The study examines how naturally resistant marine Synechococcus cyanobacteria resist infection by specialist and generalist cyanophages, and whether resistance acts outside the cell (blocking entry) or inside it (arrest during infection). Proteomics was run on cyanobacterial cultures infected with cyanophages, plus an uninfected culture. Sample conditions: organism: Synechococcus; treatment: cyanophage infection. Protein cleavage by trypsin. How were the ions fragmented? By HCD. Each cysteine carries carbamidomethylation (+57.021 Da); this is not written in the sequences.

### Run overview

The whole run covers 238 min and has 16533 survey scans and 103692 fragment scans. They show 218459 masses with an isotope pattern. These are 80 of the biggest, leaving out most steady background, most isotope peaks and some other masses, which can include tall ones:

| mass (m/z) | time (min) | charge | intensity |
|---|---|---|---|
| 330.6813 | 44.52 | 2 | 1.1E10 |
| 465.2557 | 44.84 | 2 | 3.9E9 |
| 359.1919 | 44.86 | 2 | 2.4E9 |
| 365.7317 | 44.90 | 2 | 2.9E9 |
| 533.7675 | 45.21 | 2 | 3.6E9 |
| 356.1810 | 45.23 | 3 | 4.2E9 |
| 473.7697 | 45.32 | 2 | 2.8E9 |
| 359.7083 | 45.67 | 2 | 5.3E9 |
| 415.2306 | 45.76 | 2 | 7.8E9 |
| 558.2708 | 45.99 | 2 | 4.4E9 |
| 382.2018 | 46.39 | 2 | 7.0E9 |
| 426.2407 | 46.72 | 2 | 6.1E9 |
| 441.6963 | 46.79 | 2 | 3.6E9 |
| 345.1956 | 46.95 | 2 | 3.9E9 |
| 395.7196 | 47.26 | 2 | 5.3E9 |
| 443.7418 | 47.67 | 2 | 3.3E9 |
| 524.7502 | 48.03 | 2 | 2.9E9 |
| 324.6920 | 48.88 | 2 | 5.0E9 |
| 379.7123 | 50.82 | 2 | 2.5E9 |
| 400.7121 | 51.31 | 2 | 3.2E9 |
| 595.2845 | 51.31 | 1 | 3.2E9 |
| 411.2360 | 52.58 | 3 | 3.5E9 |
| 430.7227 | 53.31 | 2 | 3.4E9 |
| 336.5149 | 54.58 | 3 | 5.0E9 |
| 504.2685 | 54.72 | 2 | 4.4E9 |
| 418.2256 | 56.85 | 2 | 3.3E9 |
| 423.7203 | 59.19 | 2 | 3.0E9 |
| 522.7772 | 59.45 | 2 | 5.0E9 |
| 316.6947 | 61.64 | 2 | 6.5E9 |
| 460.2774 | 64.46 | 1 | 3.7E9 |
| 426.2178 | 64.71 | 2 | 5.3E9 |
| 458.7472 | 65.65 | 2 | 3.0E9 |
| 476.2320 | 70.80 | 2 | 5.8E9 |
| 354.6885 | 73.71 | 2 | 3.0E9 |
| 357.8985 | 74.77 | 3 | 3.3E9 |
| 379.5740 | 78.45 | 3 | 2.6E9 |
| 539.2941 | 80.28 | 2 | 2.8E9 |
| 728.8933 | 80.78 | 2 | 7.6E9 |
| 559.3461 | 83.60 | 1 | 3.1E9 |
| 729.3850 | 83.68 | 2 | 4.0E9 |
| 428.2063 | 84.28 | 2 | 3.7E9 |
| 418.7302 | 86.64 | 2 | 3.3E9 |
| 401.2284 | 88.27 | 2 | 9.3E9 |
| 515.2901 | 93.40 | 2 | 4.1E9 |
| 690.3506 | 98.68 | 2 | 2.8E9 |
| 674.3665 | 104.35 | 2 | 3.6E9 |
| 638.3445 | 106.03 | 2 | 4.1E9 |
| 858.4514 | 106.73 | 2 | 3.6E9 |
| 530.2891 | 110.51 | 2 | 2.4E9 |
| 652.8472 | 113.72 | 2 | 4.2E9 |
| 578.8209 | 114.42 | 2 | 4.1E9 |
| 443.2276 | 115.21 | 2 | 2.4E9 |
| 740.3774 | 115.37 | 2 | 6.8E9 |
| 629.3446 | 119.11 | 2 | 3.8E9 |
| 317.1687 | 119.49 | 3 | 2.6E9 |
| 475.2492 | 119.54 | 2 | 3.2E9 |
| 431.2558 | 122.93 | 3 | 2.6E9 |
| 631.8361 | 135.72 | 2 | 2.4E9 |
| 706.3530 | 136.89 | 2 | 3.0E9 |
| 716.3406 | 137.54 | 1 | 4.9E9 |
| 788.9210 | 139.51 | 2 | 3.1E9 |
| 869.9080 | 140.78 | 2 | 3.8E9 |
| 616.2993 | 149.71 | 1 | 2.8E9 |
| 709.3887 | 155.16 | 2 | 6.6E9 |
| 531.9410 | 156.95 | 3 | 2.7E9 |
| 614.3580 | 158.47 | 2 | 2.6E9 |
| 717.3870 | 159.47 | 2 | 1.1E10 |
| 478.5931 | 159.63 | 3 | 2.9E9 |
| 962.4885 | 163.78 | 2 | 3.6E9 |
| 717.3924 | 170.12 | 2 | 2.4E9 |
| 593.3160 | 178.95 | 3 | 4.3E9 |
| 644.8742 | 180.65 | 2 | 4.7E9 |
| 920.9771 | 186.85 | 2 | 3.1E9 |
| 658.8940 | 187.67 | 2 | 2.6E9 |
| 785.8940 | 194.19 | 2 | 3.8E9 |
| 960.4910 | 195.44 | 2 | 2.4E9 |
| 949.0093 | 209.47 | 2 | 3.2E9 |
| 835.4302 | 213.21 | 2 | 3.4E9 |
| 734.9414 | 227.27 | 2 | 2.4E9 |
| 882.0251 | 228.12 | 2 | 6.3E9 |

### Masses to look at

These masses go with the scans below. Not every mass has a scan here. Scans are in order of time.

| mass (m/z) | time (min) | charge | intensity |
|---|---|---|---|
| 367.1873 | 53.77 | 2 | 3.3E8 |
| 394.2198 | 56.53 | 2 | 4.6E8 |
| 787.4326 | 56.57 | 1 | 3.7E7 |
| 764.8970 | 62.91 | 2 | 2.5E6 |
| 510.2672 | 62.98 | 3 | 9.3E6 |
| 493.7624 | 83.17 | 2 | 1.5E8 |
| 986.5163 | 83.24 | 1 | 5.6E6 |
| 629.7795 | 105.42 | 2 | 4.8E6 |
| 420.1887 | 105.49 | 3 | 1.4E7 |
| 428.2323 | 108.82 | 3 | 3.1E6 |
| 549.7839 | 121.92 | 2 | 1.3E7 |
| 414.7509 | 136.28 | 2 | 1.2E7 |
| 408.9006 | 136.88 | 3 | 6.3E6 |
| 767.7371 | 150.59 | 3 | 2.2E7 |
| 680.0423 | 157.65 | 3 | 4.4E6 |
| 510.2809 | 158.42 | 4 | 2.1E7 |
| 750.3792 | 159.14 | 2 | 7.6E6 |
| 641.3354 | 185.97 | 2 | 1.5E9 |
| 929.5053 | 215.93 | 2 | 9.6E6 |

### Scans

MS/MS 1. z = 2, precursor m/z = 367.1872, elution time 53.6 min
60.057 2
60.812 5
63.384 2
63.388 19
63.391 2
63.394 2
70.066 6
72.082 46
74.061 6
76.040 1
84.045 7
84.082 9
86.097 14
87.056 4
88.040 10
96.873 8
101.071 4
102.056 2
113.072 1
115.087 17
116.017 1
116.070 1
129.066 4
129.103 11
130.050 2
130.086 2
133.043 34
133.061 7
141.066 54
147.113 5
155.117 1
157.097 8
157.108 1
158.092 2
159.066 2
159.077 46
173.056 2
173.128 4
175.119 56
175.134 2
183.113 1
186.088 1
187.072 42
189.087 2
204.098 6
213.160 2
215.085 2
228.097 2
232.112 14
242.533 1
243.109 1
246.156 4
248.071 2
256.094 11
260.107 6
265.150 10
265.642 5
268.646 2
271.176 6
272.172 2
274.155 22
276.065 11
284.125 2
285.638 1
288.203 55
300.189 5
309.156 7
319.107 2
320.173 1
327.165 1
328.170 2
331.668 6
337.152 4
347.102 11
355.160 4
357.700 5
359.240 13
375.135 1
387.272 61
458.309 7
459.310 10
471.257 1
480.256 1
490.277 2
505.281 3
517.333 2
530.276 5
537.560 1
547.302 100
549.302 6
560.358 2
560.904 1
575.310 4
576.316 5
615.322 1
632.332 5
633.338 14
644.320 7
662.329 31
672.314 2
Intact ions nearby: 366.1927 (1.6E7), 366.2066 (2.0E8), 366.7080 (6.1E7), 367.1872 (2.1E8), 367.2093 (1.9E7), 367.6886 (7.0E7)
Peptide call: ADGLMAR - 0.75; ADGMLAR - 0.05
The order of two neighbouring residues is in doubt.
Fragment matches (first sequence): 86.097: imm. L/I | 88.040: imm. D | 157.108: y1-H2O | 158.092: y1-NH3 | 159.077: a2 | 175.119: y1 | 187.072: b2 | 246.156: y2 | 265.642: y5-NH3^2 | 274.155: y5^2 | 331.668: y6^2 | 490.277: y4 | 530.276: y5-NH3 | 547.302: y5 | 644.320: y6-H2O | 662.329: y6

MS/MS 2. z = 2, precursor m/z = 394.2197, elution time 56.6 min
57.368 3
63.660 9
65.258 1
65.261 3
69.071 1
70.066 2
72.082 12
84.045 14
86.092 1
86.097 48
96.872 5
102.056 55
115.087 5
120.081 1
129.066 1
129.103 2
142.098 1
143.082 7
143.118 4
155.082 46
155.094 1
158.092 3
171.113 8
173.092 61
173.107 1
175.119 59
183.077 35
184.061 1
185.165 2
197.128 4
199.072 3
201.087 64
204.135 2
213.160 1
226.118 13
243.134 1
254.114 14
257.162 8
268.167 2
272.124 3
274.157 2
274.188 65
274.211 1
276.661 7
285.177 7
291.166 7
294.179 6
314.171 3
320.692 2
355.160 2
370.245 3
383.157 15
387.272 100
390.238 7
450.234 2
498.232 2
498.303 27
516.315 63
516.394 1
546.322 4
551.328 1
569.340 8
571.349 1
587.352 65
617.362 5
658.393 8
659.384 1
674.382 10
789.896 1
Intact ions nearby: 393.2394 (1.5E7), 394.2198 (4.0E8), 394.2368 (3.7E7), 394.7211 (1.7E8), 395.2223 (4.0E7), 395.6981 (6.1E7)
Peptide call: EAAEIVR - 0.99
Fragment matches: 72.082: imm. V | 84.045: imm. E-H2O | 86.097: imm. L/I | 102.056: a1 | 115.087: AA-CO internal | 143.082: AA internal | 158.092: y1-NH3 | 173.092: a2 | 175.119: y1 | 183.077: b2-H2O | 185.165: IV-CO internal | 201.087: b2 | 213.160: IV internal | 243.134: EI internal | 254.114: b3-H2O | 257.162: y2-NH3 | 272.124: b3 | 274.188: y2 | 285.177: y5-H2O^2 | 294.179: y5^2 | 314.171: AEI internal | 320.692: y6-H2O^2 | 370.245: y3-NH3 | 383.157: b4-H2O | 387.272: y3 | 498.303: y4-H2O | 516.315: y4 | 569.340: y5-H2O | 587.352: y5 | 658.393: y6

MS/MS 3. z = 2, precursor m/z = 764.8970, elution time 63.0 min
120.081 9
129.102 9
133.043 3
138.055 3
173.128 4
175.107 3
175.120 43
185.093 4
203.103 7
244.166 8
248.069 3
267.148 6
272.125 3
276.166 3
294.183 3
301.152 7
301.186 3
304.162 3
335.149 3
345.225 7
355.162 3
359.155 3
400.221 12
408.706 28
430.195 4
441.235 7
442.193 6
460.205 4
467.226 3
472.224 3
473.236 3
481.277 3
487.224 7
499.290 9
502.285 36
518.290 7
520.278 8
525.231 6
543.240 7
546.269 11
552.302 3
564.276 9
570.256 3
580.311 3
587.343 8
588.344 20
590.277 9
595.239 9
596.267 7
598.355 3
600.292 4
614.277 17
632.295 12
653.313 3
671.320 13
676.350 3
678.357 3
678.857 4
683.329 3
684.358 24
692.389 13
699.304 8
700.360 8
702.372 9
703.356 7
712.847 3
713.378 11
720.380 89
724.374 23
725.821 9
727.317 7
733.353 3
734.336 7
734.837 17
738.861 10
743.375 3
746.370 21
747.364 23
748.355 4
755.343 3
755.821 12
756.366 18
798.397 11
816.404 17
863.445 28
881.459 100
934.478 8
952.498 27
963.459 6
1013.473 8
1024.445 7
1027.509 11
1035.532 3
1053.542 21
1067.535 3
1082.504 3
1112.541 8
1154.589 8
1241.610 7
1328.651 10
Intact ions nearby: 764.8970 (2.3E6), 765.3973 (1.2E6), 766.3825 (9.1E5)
Peptide call: ATGAVVVDQAN[+0.9840]GNRR - 0.99
Fragment matches: 175.120: y1 | 301.152: b4 | 400.221: b5 | 408.706: y7^2 | 481.277: b6-H2O | 499.290: b6 | 502.285: y4 | 598.355: b7 | 600.292: y5-NH3 | 671.320: y6-NH3 | 678.857: y13^2 | 713.378: b8 | 720.380: y14-H2O^2 | 816.404: y7 | 1013.473: y9-NH3 | 1027.509: b11 | 1112.541: y10-NH3

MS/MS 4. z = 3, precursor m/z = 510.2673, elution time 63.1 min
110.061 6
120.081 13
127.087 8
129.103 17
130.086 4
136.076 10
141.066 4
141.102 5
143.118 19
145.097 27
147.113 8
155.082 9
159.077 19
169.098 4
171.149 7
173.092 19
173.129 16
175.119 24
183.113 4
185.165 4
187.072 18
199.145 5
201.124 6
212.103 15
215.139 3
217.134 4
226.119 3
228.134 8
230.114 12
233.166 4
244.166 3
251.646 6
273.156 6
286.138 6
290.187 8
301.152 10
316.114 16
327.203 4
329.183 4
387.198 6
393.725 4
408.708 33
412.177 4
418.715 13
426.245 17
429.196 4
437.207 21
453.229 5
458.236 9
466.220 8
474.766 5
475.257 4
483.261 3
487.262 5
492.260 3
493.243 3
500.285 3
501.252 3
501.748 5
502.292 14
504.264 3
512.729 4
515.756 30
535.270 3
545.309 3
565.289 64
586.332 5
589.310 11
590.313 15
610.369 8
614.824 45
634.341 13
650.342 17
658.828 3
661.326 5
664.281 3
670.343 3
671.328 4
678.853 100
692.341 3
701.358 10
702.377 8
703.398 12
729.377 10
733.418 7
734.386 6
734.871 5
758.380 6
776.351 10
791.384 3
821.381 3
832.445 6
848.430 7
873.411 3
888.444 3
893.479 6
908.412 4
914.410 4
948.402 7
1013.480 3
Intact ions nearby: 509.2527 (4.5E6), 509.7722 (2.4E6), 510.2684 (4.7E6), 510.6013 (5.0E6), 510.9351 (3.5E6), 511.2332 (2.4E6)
The same neutral mass as scan 3, in a different charge state and at about the same time. The peaks in common include that scan's b4, y1, y7^2 and y13^2.
Peptide call: ATGAVVVDQAN[+0.9840]GNRR - 0.98
Fragment matches: 141.066: TG-H2O internal | 145.097: a2 | 155.082: b2-H2O | 159.077: TG internal | 171.149: VV-CO internal | 173.092: b2 | 175.119: y1 | 187.072: AN[+0.9840] internal | 199.145: VV internal | 212.103: b3-H2O | 228.134: GAV internal | 230.114: b3 | 251.646: y4^2 | 273.156: a4 | 301.152: b4 | 327.203: GAVV internal | 329.183: TGAV internal | 408.708: y7^2 | 466.220: y8^2 | 504.264: prec-H2O^3 | 515.756: y9^2 | 565.289: y10^2 | 614.824: y11^2 | 650.342: y12^2 | 670.343: y13-NH3^2 | 671.328: y6-NH3 | 678.853: y13^2 | 729.377: y14^2 | 914.410: y8-NH3 | 1013.480: y9-NH3

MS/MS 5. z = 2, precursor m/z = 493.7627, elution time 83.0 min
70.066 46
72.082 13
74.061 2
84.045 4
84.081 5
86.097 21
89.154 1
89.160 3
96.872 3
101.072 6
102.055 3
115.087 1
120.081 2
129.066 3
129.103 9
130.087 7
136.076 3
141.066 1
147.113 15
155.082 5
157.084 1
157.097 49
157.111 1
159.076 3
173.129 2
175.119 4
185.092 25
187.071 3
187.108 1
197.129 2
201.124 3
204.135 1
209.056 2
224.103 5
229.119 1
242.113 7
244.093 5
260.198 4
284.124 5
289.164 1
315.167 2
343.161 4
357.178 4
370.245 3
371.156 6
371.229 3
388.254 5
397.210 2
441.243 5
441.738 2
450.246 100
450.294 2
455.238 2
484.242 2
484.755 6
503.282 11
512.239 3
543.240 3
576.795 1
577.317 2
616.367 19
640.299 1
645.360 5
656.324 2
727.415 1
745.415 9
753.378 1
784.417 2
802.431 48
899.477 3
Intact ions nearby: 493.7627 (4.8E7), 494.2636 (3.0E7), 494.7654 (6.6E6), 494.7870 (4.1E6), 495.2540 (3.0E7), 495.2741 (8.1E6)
Peptide call: SPGELDQIK - 0.99
Fragment matches: 70.066: imm. P | 84.045: imm. E-H2O | 84.081: imm. K-NH3 | 86.097: imm. L/I | 101.072: imm. Q | 102.055: imm. E | 129.103: y1-H2O | 130.087: y1-NH3 | 147.113: y1 | 155.082: PG internal | 157.097: a2 | 159.076: GE-CO internal | 185.092: b2 | 187.071: GE internal | 201.124: LD-CO internal | 224.103: b3-H2O | 229.119: LD internal | 242.113: b3 | 244.093: DQ internal | 260.198: y2 | 284.124: PGE internal | 343.161: a4 | 357.178: LDQ internal | 370.245: y3-H2O | 371.156: b4 | 371.229: y3-NH3 | 388.254: y3 | 397.210: PGEL internal | 441.243: y8-H2O^2 | 450.246: y8^2 | 484.242: b5 | 484.755: prec-H2O^2 | 503.282: y4 | 512.239: PGELD internal | 616.367: y5 | 640.299: PGELDQ internal | 745.415: y6 | 784.417: y7-H2O | 802.431: y7 | 899.477: y8

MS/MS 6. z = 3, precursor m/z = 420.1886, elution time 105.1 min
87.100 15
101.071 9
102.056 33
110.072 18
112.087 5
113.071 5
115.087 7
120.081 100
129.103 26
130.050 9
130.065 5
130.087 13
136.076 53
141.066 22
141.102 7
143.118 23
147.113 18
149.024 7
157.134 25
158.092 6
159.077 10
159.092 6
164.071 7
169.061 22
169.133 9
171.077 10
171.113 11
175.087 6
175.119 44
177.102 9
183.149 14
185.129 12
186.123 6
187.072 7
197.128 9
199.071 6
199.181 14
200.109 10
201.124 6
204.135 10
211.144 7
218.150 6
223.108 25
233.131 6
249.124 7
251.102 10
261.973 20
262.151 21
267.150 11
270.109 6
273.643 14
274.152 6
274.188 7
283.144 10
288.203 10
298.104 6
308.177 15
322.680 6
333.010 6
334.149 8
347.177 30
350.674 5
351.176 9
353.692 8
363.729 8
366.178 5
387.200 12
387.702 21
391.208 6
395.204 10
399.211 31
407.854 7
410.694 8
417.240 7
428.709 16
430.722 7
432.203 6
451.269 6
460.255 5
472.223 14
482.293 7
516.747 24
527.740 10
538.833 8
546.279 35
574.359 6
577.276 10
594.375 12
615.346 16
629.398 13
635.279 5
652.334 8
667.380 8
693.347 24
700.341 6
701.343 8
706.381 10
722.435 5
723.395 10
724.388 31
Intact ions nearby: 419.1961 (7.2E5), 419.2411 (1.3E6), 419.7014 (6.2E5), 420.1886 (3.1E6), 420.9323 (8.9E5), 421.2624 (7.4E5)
Peptide call: EGESYFFHSR - 0.99
Fragment matches: 102.056: a1 | 110.072: imm. H | 112.087: imm. R-NH3 | 120.081: imm. F | 136.076: imm. Y | 158.092: y1-NH3 | 159.077: a2 | 169.061: b2-H2O | 175.119: y1 | 187.072: b2 | 200.109: y3^2 | 262.151: y2 | 273.643: y4^2 | 298.104: b3-H2O | 347.177: y5^2 | 399.211: y3 | 428.709: y6^2 | 432.203: FFH internal | 472.223: y7^2 | 527.740: y8-H2O^2 | 546.279: y4 | 693.347: y5

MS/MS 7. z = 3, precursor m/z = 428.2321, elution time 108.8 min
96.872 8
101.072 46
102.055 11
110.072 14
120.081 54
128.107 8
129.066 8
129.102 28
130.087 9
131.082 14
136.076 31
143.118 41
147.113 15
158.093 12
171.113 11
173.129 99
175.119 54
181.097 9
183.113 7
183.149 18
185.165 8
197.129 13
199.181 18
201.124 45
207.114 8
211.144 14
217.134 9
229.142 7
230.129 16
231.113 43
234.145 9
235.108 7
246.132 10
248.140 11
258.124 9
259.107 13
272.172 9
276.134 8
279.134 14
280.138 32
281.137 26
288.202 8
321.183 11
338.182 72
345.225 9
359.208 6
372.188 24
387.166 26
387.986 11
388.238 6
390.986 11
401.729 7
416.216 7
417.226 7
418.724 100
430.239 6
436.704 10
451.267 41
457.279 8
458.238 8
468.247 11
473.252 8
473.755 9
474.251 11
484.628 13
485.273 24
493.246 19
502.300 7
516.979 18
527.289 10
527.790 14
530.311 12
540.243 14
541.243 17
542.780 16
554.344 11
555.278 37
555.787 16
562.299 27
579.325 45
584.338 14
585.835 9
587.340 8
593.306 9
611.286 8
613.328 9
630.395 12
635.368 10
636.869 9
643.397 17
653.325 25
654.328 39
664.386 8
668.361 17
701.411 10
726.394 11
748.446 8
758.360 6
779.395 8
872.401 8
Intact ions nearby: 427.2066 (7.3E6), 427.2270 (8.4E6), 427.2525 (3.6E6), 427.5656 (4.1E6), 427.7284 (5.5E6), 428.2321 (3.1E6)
Peptide call: KGDAIQLSFSSK picked at isotope +2 - 0.85
Fragment matches: 101.072: imm. Q | 120.081: imm. F | 129.102: y1-H2O | 130.087: y1-NH3 | 147.113: y1 | 234.145: y2 | 372.188: b4 | 457.279: a5 | 468.247: y4 | 485.273: b5 | 555.278: y5 | 613.328: b6 | 668.361: y6 | 779.395: y7-NH3

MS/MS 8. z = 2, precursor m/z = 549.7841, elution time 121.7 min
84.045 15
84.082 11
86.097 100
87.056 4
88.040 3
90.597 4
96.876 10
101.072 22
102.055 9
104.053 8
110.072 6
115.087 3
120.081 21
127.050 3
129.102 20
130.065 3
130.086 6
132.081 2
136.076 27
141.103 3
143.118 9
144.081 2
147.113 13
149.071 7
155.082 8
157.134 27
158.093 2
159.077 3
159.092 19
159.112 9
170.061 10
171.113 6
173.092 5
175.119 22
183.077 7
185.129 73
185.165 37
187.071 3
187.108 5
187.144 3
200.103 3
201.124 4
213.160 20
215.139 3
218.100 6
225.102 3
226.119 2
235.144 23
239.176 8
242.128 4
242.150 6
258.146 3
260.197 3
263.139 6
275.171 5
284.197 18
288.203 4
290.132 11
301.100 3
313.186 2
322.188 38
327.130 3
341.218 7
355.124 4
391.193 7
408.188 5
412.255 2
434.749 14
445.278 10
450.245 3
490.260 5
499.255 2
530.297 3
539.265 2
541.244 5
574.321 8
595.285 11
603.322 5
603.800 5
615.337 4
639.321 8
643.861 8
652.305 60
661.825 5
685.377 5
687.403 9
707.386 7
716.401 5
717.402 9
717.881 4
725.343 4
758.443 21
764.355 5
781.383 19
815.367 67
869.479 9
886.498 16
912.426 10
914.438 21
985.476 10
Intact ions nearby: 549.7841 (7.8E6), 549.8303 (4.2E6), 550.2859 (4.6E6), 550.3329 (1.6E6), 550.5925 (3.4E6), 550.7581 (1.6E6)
Peptide call: LAVYGGTDFR - 0.99
Fragment matches: 86.097: imm. L/I | 88.040: imm. D | 120.081: imm. F | 136.076: imm. Y | 143.118: AV-CO internal | 157.134: a2 | 158.093: y1-NH3 | 159.077: GT internal | 171.113: AV internal | 175.119: y1 | 185.129: b2 | 235.144: VY-CO internal | 263.139: VY internal | 284.197: b3 | 322.188: y2 | 408.188: y7^2 | 595.285: y5 | 652.305: y6 | 815.367: y7 | 914.438: y8 | 985.476: y9

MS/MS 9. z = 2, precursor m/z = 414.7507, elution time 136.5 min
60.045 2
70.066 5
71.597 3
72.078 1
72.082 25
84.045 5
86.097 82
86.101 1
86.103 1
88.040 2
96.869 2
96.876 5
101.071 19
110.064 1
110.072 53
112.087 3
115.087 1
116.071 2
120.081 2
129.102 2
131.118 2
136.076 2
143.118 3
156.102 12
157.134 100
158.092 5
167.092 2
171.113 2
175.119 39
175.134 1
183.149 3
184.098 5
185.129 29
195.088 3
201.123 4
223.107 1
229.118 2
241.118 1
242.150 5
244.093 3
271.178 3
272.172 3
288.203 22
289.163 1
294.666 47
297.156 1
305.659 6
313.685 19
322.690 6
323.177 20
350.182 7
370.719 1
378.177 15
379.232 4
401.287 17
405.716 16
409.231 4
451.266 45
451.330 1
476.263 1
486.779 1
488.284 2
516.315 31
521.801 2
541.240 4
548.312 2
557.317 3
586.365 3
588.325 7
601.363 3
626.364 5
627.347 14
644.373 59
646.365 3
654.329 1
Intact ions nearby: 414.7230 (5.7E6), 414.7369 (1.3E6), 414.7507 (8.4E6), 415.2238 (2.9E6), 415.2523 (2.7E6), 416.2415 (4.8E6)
Peptide call: ALQDLLR - 0.99
Fragment matches: 84.045: imm. Q-NH3 | 86.097: imm. L/I | 88.040: imm. D | 101.071: imm. Q | 112.087: imm. R-NH3 | 157.134: a2 | 158.092: y1-NH3 | 175.119: y1 | 185.129: b2 | 201.123: DL-CO internal | 229.118: DL internal | 242.150: LQ internal | 244.093: QD internal | 271.178: y2-NH3 | 288.203: y2 | 313.685: y5-H2O^2 | 322.690: y5^2 | 370.719: y6-NH3^2 | 379.232: y6^2 | 401.287: y3 | 516.315: y4 | 626.364: y5-H2O | 627.347: y5-NH3 | 644.373: y5

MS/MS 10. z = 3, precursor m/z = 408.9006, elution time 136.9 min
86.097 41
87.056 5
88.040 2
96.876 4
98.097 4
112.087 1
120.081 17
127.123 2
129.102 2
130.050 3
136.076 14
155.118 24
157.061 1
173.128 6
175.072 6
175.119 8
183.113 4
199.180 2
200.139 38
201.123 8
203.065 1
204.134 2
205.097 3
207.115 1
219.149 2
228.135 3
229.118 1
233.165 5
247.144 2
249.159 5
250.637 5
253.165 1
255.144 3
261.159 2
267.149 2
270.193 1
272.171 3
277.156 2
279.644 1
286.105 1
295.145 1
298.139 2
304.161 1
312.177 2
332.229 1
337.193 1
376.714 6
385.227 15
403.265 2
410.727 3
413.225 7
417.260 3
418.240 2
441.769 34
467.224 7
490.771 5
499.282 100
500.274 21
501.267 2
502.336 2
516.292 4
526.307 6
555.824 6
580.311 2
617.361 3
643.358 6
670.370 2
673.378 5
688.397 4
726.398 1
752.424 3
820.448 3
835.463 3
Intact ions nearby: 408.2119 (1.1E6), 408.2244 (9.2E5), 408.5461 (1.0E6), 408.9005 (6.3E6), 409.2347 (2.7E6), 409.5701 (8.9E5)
Peptide call: NIDLPRPFPR - 0.99
Fragment matches: 86.097: imm. L/I | 87.056: a1 | 88.040: imm. D | 112.087: imm. R-NH3 | 120.081: imm. F | 175.119: y1 | 200.139: a2 | 201.123: ID-CO internal | 228.135: b2 | 229.118: ID internal | 255.144: y2-NH3 | 272.171: y2 | 376.714: y6-NH3^2 | 385.227: y6^2 | 441.769: y7^2 | 490.771: y8-NH3^2 | 499.282: y8^2 | 516.292: y4 | 555.824: y9^2 | 752.424: y6-NH3
Probably co-isolated: LRFPEIYER [z=3] - 270.193: b2 | 304.161: y2 | 417.260: b3 | 467.224: y3 | 580.311: y4 | 643.358: b5

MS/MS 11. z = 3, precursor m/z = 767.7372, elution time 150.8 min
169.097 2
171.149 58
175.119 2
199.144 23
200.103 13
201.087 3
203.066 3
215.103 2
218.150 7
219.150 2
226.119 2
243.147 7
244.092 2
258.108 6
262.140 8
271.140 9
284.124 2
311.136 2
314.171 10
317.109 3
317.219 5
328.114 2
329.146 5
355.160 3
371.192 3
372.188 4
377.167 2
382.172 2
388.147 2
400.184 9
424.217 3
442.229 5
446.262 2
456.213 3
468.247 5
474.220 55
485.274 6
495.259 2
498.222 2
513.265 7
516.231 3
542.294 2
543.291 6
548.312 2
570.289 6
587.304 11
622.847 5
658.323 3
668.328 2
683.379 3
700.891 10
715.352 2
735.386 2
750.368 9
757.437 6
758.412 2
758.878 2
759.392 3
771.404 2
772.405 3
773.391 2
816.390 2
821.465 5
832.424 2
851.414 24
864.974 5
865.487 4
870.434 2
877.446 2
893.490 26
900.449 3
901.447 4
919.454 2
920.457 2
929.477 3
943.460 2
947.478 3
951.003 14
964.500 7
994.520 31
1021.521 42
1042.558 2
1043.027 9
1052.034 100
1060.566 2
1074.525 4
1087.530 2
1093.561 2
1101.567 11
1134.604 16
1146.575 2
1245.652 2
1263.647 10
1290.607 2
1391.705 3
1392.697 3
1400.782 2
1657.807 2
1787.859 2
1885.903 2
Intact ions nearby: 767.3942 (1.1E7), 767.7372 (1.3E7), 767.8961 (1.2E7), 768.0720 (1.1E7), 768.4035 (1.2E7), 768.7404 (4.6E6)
Peptide call: VVDSDGSQLGVISREEALEVAK - 0.99
Fragment matches: 171.149: a2 | 199.144: b2 | 201.087: EA internal | 203.066: DS internal | 215.103: VD internal | 218.150: y2 | 314.171: b3 | 317.219: y3 | 388.147: DGSQ internal | 446.262: y4 | 498.222: b5-H2O | 516.231: b5 | 622.847: y11^2 | 700.891: y13^2 | 757.437: y14^2 | 821.465: y15^2 | 864.974: y16^2 | 893.490: y17^2 | 951.003: y18^2 | 994.520: y19^2 | 1043.027: y20-H2O^2 | 1052.034: y20^2 | 1101.567: y21^2 | 1400.782: y13
Probably co-isolated: AAGAELGITYLPDDK [z=2] - 200.103: b3 | 262.140: y2 | 271.140: b4 | 377.167: y3 | 400.184: b5 | 474.220: y4 | 513.265: b6 | 570.289: b7 | 587.304: y5 | 750.368: y6 | 851.414: y7 | 947.478: b10 | 964.500: y8 | 1021.521: y9 | 1060.566: b11 | 1134.604: y10 | 1263.647: y11 | 1391.705: y13

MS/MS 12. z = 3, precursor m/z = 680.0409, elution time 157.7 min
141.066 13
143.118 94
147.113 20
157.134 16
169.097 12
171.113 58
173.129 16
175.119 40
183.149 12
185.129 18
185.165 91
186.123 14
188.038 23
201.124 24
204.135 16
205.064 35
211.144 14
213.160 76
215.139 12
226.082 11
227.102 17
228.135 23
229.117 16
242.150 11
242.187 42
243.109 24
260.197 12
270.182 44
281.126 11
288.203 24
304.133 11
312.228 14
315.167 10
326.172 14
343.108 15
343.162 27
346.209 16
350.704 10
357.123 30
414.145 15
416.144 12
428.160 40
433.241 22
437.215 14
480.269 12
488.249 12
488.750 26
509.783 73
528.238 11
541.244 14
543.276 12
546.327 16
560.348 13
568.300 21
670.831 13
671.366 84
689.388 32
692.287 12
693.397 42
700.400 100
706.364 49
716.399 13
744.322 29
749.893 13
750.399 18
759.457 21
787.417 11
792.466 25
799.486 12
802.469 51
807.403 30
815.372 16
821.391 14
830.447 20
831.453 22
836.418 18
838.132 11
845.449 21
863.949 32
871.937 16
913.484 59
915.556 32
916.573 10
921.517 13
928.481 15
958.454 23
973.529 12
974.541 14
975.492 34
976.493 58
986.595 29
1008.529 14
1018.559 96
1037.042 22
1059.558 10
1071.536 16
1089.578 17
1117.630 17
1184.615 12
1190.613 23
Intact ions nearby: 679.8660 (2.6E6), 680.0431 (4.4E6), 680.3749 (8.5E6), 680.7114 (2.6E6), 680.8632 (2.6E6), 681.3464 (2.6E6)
Peptide call: IVVLDTNVLLHDPEAPHR - 0.99
Fragment matches: 175.119: y1 | 185.165: a2 | 213.160: b2 | 312.228: b3 | 480.269: y4 | 706.364: y6 | 749.893: y13^2 | 750.399: y13^2 iso1 | 807.403: y14^2 | 821.391: y7 | 863.949: y15^2 | 913.484: y16^2 | 958.454: y8 | 1071.536: y9 | 1184.615: y10
Probably co-isolated: QNMALLETIAQK [z=2] - 147.113: y1 | 243.109: b2 | 346.209: y3 | 689.388: y6 | 802.469: y7 | 915.556: y8 | 986.595: y9 | 1117.630: y10

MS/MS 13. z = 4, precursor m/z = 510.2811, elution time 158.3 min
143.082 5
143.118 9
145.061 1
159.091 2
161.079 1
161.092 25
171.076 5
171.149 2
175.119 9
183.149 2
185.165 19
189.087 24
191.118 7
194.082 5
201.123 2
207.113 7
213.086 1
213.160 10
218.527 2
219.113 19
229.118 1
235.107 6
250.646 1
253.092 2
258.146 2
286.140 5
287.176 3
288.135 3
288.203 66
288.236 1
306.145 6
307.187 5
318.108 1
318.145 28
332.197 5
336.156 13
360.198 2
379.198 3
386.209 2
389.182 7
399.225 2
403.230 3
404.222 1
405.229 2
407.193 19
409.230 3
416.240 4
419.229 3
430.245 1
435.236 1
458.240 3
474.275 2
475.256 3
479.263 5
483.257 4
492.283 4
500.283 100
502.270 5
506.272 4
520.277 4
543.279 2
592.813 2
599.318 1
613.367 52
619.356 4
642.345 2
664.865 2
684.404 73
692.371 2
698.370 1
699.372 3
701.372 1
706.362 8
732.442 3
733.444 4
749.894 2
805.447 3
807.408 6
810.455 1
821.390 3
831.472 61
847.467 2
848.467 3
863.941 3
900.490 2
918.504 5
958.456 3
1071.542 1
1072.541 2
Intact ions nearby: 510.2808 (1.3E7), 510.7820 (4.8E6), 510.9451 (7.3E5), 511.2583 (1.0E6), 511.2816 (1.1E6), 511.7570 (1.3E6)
The same neutral mass as scan 12, at another charge. The peaks in common include that scan's y1, y6, y7, y8, y9, y13^2, y14^2 and y15^2.
Peptide call: IVVLDTNVLLHDPEAPHR - 0.90
Fragment matches: 175.119: y1 | 185.165: a2 | 213.160: b2 | 409.230: y3 | 592.813: y10^2 | 642.345: y11^2 | 699.372: y12^2 | 706.362: y6 | 749.894: y13^2 | 807.408: y14^2 | 821.390: y7 | 863.941: y15^2 | 958.456: y8 | 1071.542: y9

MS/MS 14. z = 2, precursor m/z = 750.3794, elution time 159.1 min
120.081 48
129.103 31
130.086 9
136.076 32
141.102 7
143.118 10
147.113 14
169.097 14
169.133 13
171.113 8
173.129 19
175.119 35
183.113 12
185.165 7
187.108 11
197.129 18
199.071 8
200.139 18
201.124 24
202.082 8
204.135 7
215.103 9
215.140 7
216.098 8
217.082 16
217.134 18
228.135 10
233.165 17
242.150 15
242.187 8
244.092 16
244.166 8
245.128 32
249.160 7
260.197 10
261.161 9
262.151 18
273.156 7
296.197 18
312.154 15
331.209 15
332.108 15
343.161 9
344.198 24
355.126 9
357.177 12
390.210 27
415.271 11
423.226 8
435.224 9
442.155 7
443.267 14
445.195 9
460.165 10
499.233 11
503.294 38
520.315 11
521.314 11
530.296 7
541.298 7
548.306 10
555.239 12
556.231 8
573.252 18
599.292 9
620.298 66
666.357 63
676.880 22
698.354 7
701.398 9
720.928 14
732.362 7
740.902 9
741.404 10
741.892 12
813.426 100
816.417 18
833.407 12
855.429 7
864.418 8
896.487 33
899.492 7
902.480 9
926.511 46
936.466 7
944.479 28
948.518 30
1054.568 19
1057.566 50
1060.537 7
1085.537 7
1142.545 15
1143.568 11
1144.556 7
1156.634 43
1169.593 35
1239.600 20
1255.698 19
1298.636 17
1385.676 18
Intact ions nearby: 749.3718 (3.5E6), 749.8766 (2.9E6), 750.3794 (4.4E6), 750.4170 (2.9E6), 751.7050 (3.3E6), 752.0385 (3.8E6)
Peptide call: ISEDQLFYLQSR picked at isotope +1 - 0.99
Fragment matches: 120.081: imm. F | 136.076: imm. Y | 173.129: a2 | 175.119: y1 | 183.113: b2-H2O | 201.124: b2 | 262.151: y2 | 312.154: b3-H2O | 332.108: SED internal | 357.177: DQL internal | 390.210: y3 | 445.195: b4 | 460.165: SEDQ internal | 503.294: y4 | 555.239: b5-H2O | 556.231: b5-NH3 | 573.252: b5 | 666.357: y5 | 813.426: y6 | 833.407: b7 | 926.511: y7 | 1054.568: y8 | 1169.593: y9 | 1298.636: y10 | 1385.676: y11

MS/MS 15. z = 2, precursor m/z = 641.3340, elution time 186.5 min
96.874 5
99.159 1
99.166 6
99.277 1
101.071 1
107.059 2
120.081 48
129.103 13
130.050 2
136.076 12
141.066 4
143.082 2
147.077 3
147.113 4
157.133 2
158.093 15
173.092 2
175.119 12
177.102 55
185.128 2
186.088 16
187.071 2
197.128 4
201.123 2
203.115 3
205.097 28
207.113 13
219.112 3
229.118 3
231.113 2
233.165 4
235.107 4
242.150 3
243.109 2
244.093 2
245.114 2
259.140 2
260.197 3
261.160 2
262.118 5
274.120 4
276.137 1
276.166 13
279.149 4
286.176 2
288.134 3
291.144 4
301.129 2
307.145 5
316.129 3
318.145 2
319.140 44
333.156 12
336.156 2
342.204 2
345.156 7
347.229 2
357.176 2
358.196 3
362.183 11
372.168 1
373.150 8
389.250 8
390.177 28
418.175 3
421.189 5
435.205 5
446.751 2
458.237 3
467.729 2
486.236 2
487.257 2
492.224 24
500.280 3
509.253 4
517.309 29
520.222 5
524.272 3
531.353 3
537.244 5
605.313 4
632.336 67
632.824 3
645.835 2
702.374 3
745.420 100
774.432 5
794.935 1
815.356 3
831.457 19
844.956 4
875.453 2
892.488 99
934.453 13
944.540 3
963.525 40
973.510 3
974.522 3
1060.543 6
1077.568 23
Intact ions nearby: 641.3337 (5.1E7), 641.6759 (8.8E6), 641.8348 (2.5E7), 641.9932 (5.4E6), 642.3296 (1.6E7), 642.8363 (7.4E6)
Peptide call: GFNAFIDQITR - 0.99
Fragment matches: 101.071: imm. Q | 120.081: imm. F | 158.093: y1-NH3 | 175.119: y1 | 177.102: a2 | 186.088: NA internal | 201.123: ID-CO internal | 205.097: b2 | 219.112: AF internal | 229.118: ID internal | 233.165: FI-CO internal | 244.093: DQ internal | 259.140: y2-NH3 | 261.160: FI internal | 262.118: FN internal | 276.166: y2 | 291.144: a3 | 301.129: b3-H2O | 319.140: b3 | 333.156: FNA internal | 357.176: IDQ internal | 362.183: a4 | 372.168: b4-H2O | 373.150: b4-NH3 | 389.250: y3 | 390.177: b4 | 446.751: y7^2 | 500.280: y4-NH3 | 509.253: a5 | 517.309: y4 | 520.222: b5-NH3 | 537.244: b5 | 632.336: y5 | 632.824: prec-NH3^2 | 745.420: y6 | 875.453: y7-NH3 | 892.488: y7 | 963.525: y8 | 1060.543: y9-NH3 | 1077.568: y9
Probably co-isolated: AAVSADSSGSFIGGGELASLK [z=3] - 143.082: b2 | 147.113: y1 | 242.150: b3 | 260.197: y2 | 347.229: y3 | 531.353: y5 | 774.432: y8 | 831.457: y9 | 944.540: y10

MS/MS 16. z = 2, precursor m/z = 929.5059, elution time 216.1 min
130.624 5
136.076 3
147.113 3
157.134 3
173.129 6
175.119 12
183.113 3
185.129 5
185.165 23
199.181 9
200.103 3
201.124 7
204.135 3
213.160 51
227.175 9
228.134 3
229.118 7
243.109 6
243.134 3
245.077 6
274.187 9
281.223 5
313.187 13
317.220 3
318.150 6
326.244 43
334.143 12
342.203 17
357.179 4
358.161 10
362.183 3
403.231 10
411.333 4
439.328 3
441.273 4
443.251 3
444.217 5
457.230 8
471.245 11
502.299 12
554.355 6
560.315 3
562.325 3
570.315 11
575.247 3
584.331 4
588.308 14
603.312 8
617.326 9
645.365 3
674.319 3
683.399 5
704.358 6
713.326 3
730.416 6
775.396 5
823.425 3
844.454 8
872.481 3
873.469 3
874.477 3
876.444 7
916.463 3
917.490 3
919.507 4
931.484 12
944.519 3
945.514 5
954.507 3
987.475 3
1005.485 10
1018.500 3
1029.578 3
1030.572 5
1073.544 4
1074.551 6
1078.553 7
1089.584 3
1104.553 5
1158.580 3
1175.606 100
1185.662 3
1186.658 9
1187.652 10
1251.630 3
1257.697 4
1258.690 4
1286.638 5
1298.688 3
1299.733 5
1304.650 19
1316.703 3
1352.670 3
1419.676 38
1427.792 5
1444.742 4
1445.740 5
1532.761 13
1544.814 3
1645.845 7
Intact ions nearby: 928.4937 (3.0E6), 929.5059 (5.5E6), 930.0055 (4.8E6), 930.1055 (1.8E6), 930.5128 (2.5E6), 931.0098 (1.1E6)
Peptide call: LVLLDEPFSNLDVEVR - 0.99
Fragment matches: 175.119: y1 | 185.165: a2 | 199.181: LL-CO internal | 201.124: LD-CO internal | 213.160: b2 | 227.175: LL internal | 228.134: NL internal | 229.118: LD internal | 245.077: DE internal | 274.187: y2 | 326.244: b3 | 342.203: LLD internal | 358.161: LDE internal | 403.231: y3 | 411.333: a4 | 439.328: b4 | 441.273: VLLD internal | 457.230: LDVE internal | 471.245: LLDE internal | 502.299: y4 | 554.355: b5 | 588.308: y10^2 | 617.326: y5 | 674.319: PFSNLD internal | 683.399: b6 | 730.416: y6 | 823.425: y14^2 | 844.454: y7 | 931.484: y8 | 1078.553: y9 | 1158.580: y10-NH3 | 1175.606: y10 | 1286.638: y11-H2O | 1304.650: y11 | 1419.676: y12 | 1532.761: y13 | 1645.845: y14

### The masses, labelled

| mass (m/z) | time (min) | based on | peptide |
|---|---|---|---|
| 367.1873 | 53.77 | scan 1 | ADGLMAR (uncertain) |
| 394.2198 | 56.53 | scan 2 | EAAEIVR |
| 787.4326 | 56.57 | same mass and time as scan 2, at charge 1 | EAAEIVR |
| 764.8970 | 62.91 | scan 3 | ATGAVVVDQAN[+0.9840]GNRR |
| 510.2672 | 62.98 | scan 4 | ATGAVVVDQAN[+0.9840]GNRR |
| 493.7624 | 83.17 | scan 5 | SPGELDQIK |
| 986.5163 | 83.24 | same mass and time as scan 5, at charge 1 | SPGELDQIK |
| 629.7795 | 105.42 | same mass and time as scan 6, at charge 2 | EGESYFFHSR |
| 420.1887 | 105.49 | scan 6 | EGESYFFHSR |
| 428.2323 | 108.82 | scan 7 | KGDAIQLSFSSK picked at isotope +2 |
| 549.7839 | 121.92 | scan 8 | LAVYGGTDFR |
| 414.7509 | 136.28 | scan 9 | ALQDLLR |
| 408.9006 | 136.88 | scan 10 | NIDLPRPFPR |
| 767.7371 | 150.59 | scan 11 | VVDSDGSQLGVISREEALEVAK |
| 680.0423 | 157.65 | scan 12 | IVVLDTNVLLHDPEAPHR |
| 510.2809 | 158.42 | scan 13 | IVVLDTNVLLHDPEAPHR |
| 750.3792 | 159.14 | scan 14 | ISEDQLFYLQSR picked at isotope +1 |
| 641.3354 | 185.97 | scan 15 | GFNAFIDQITR |
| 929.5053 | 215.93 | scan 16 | LVLLDEPFSNLDVEVR |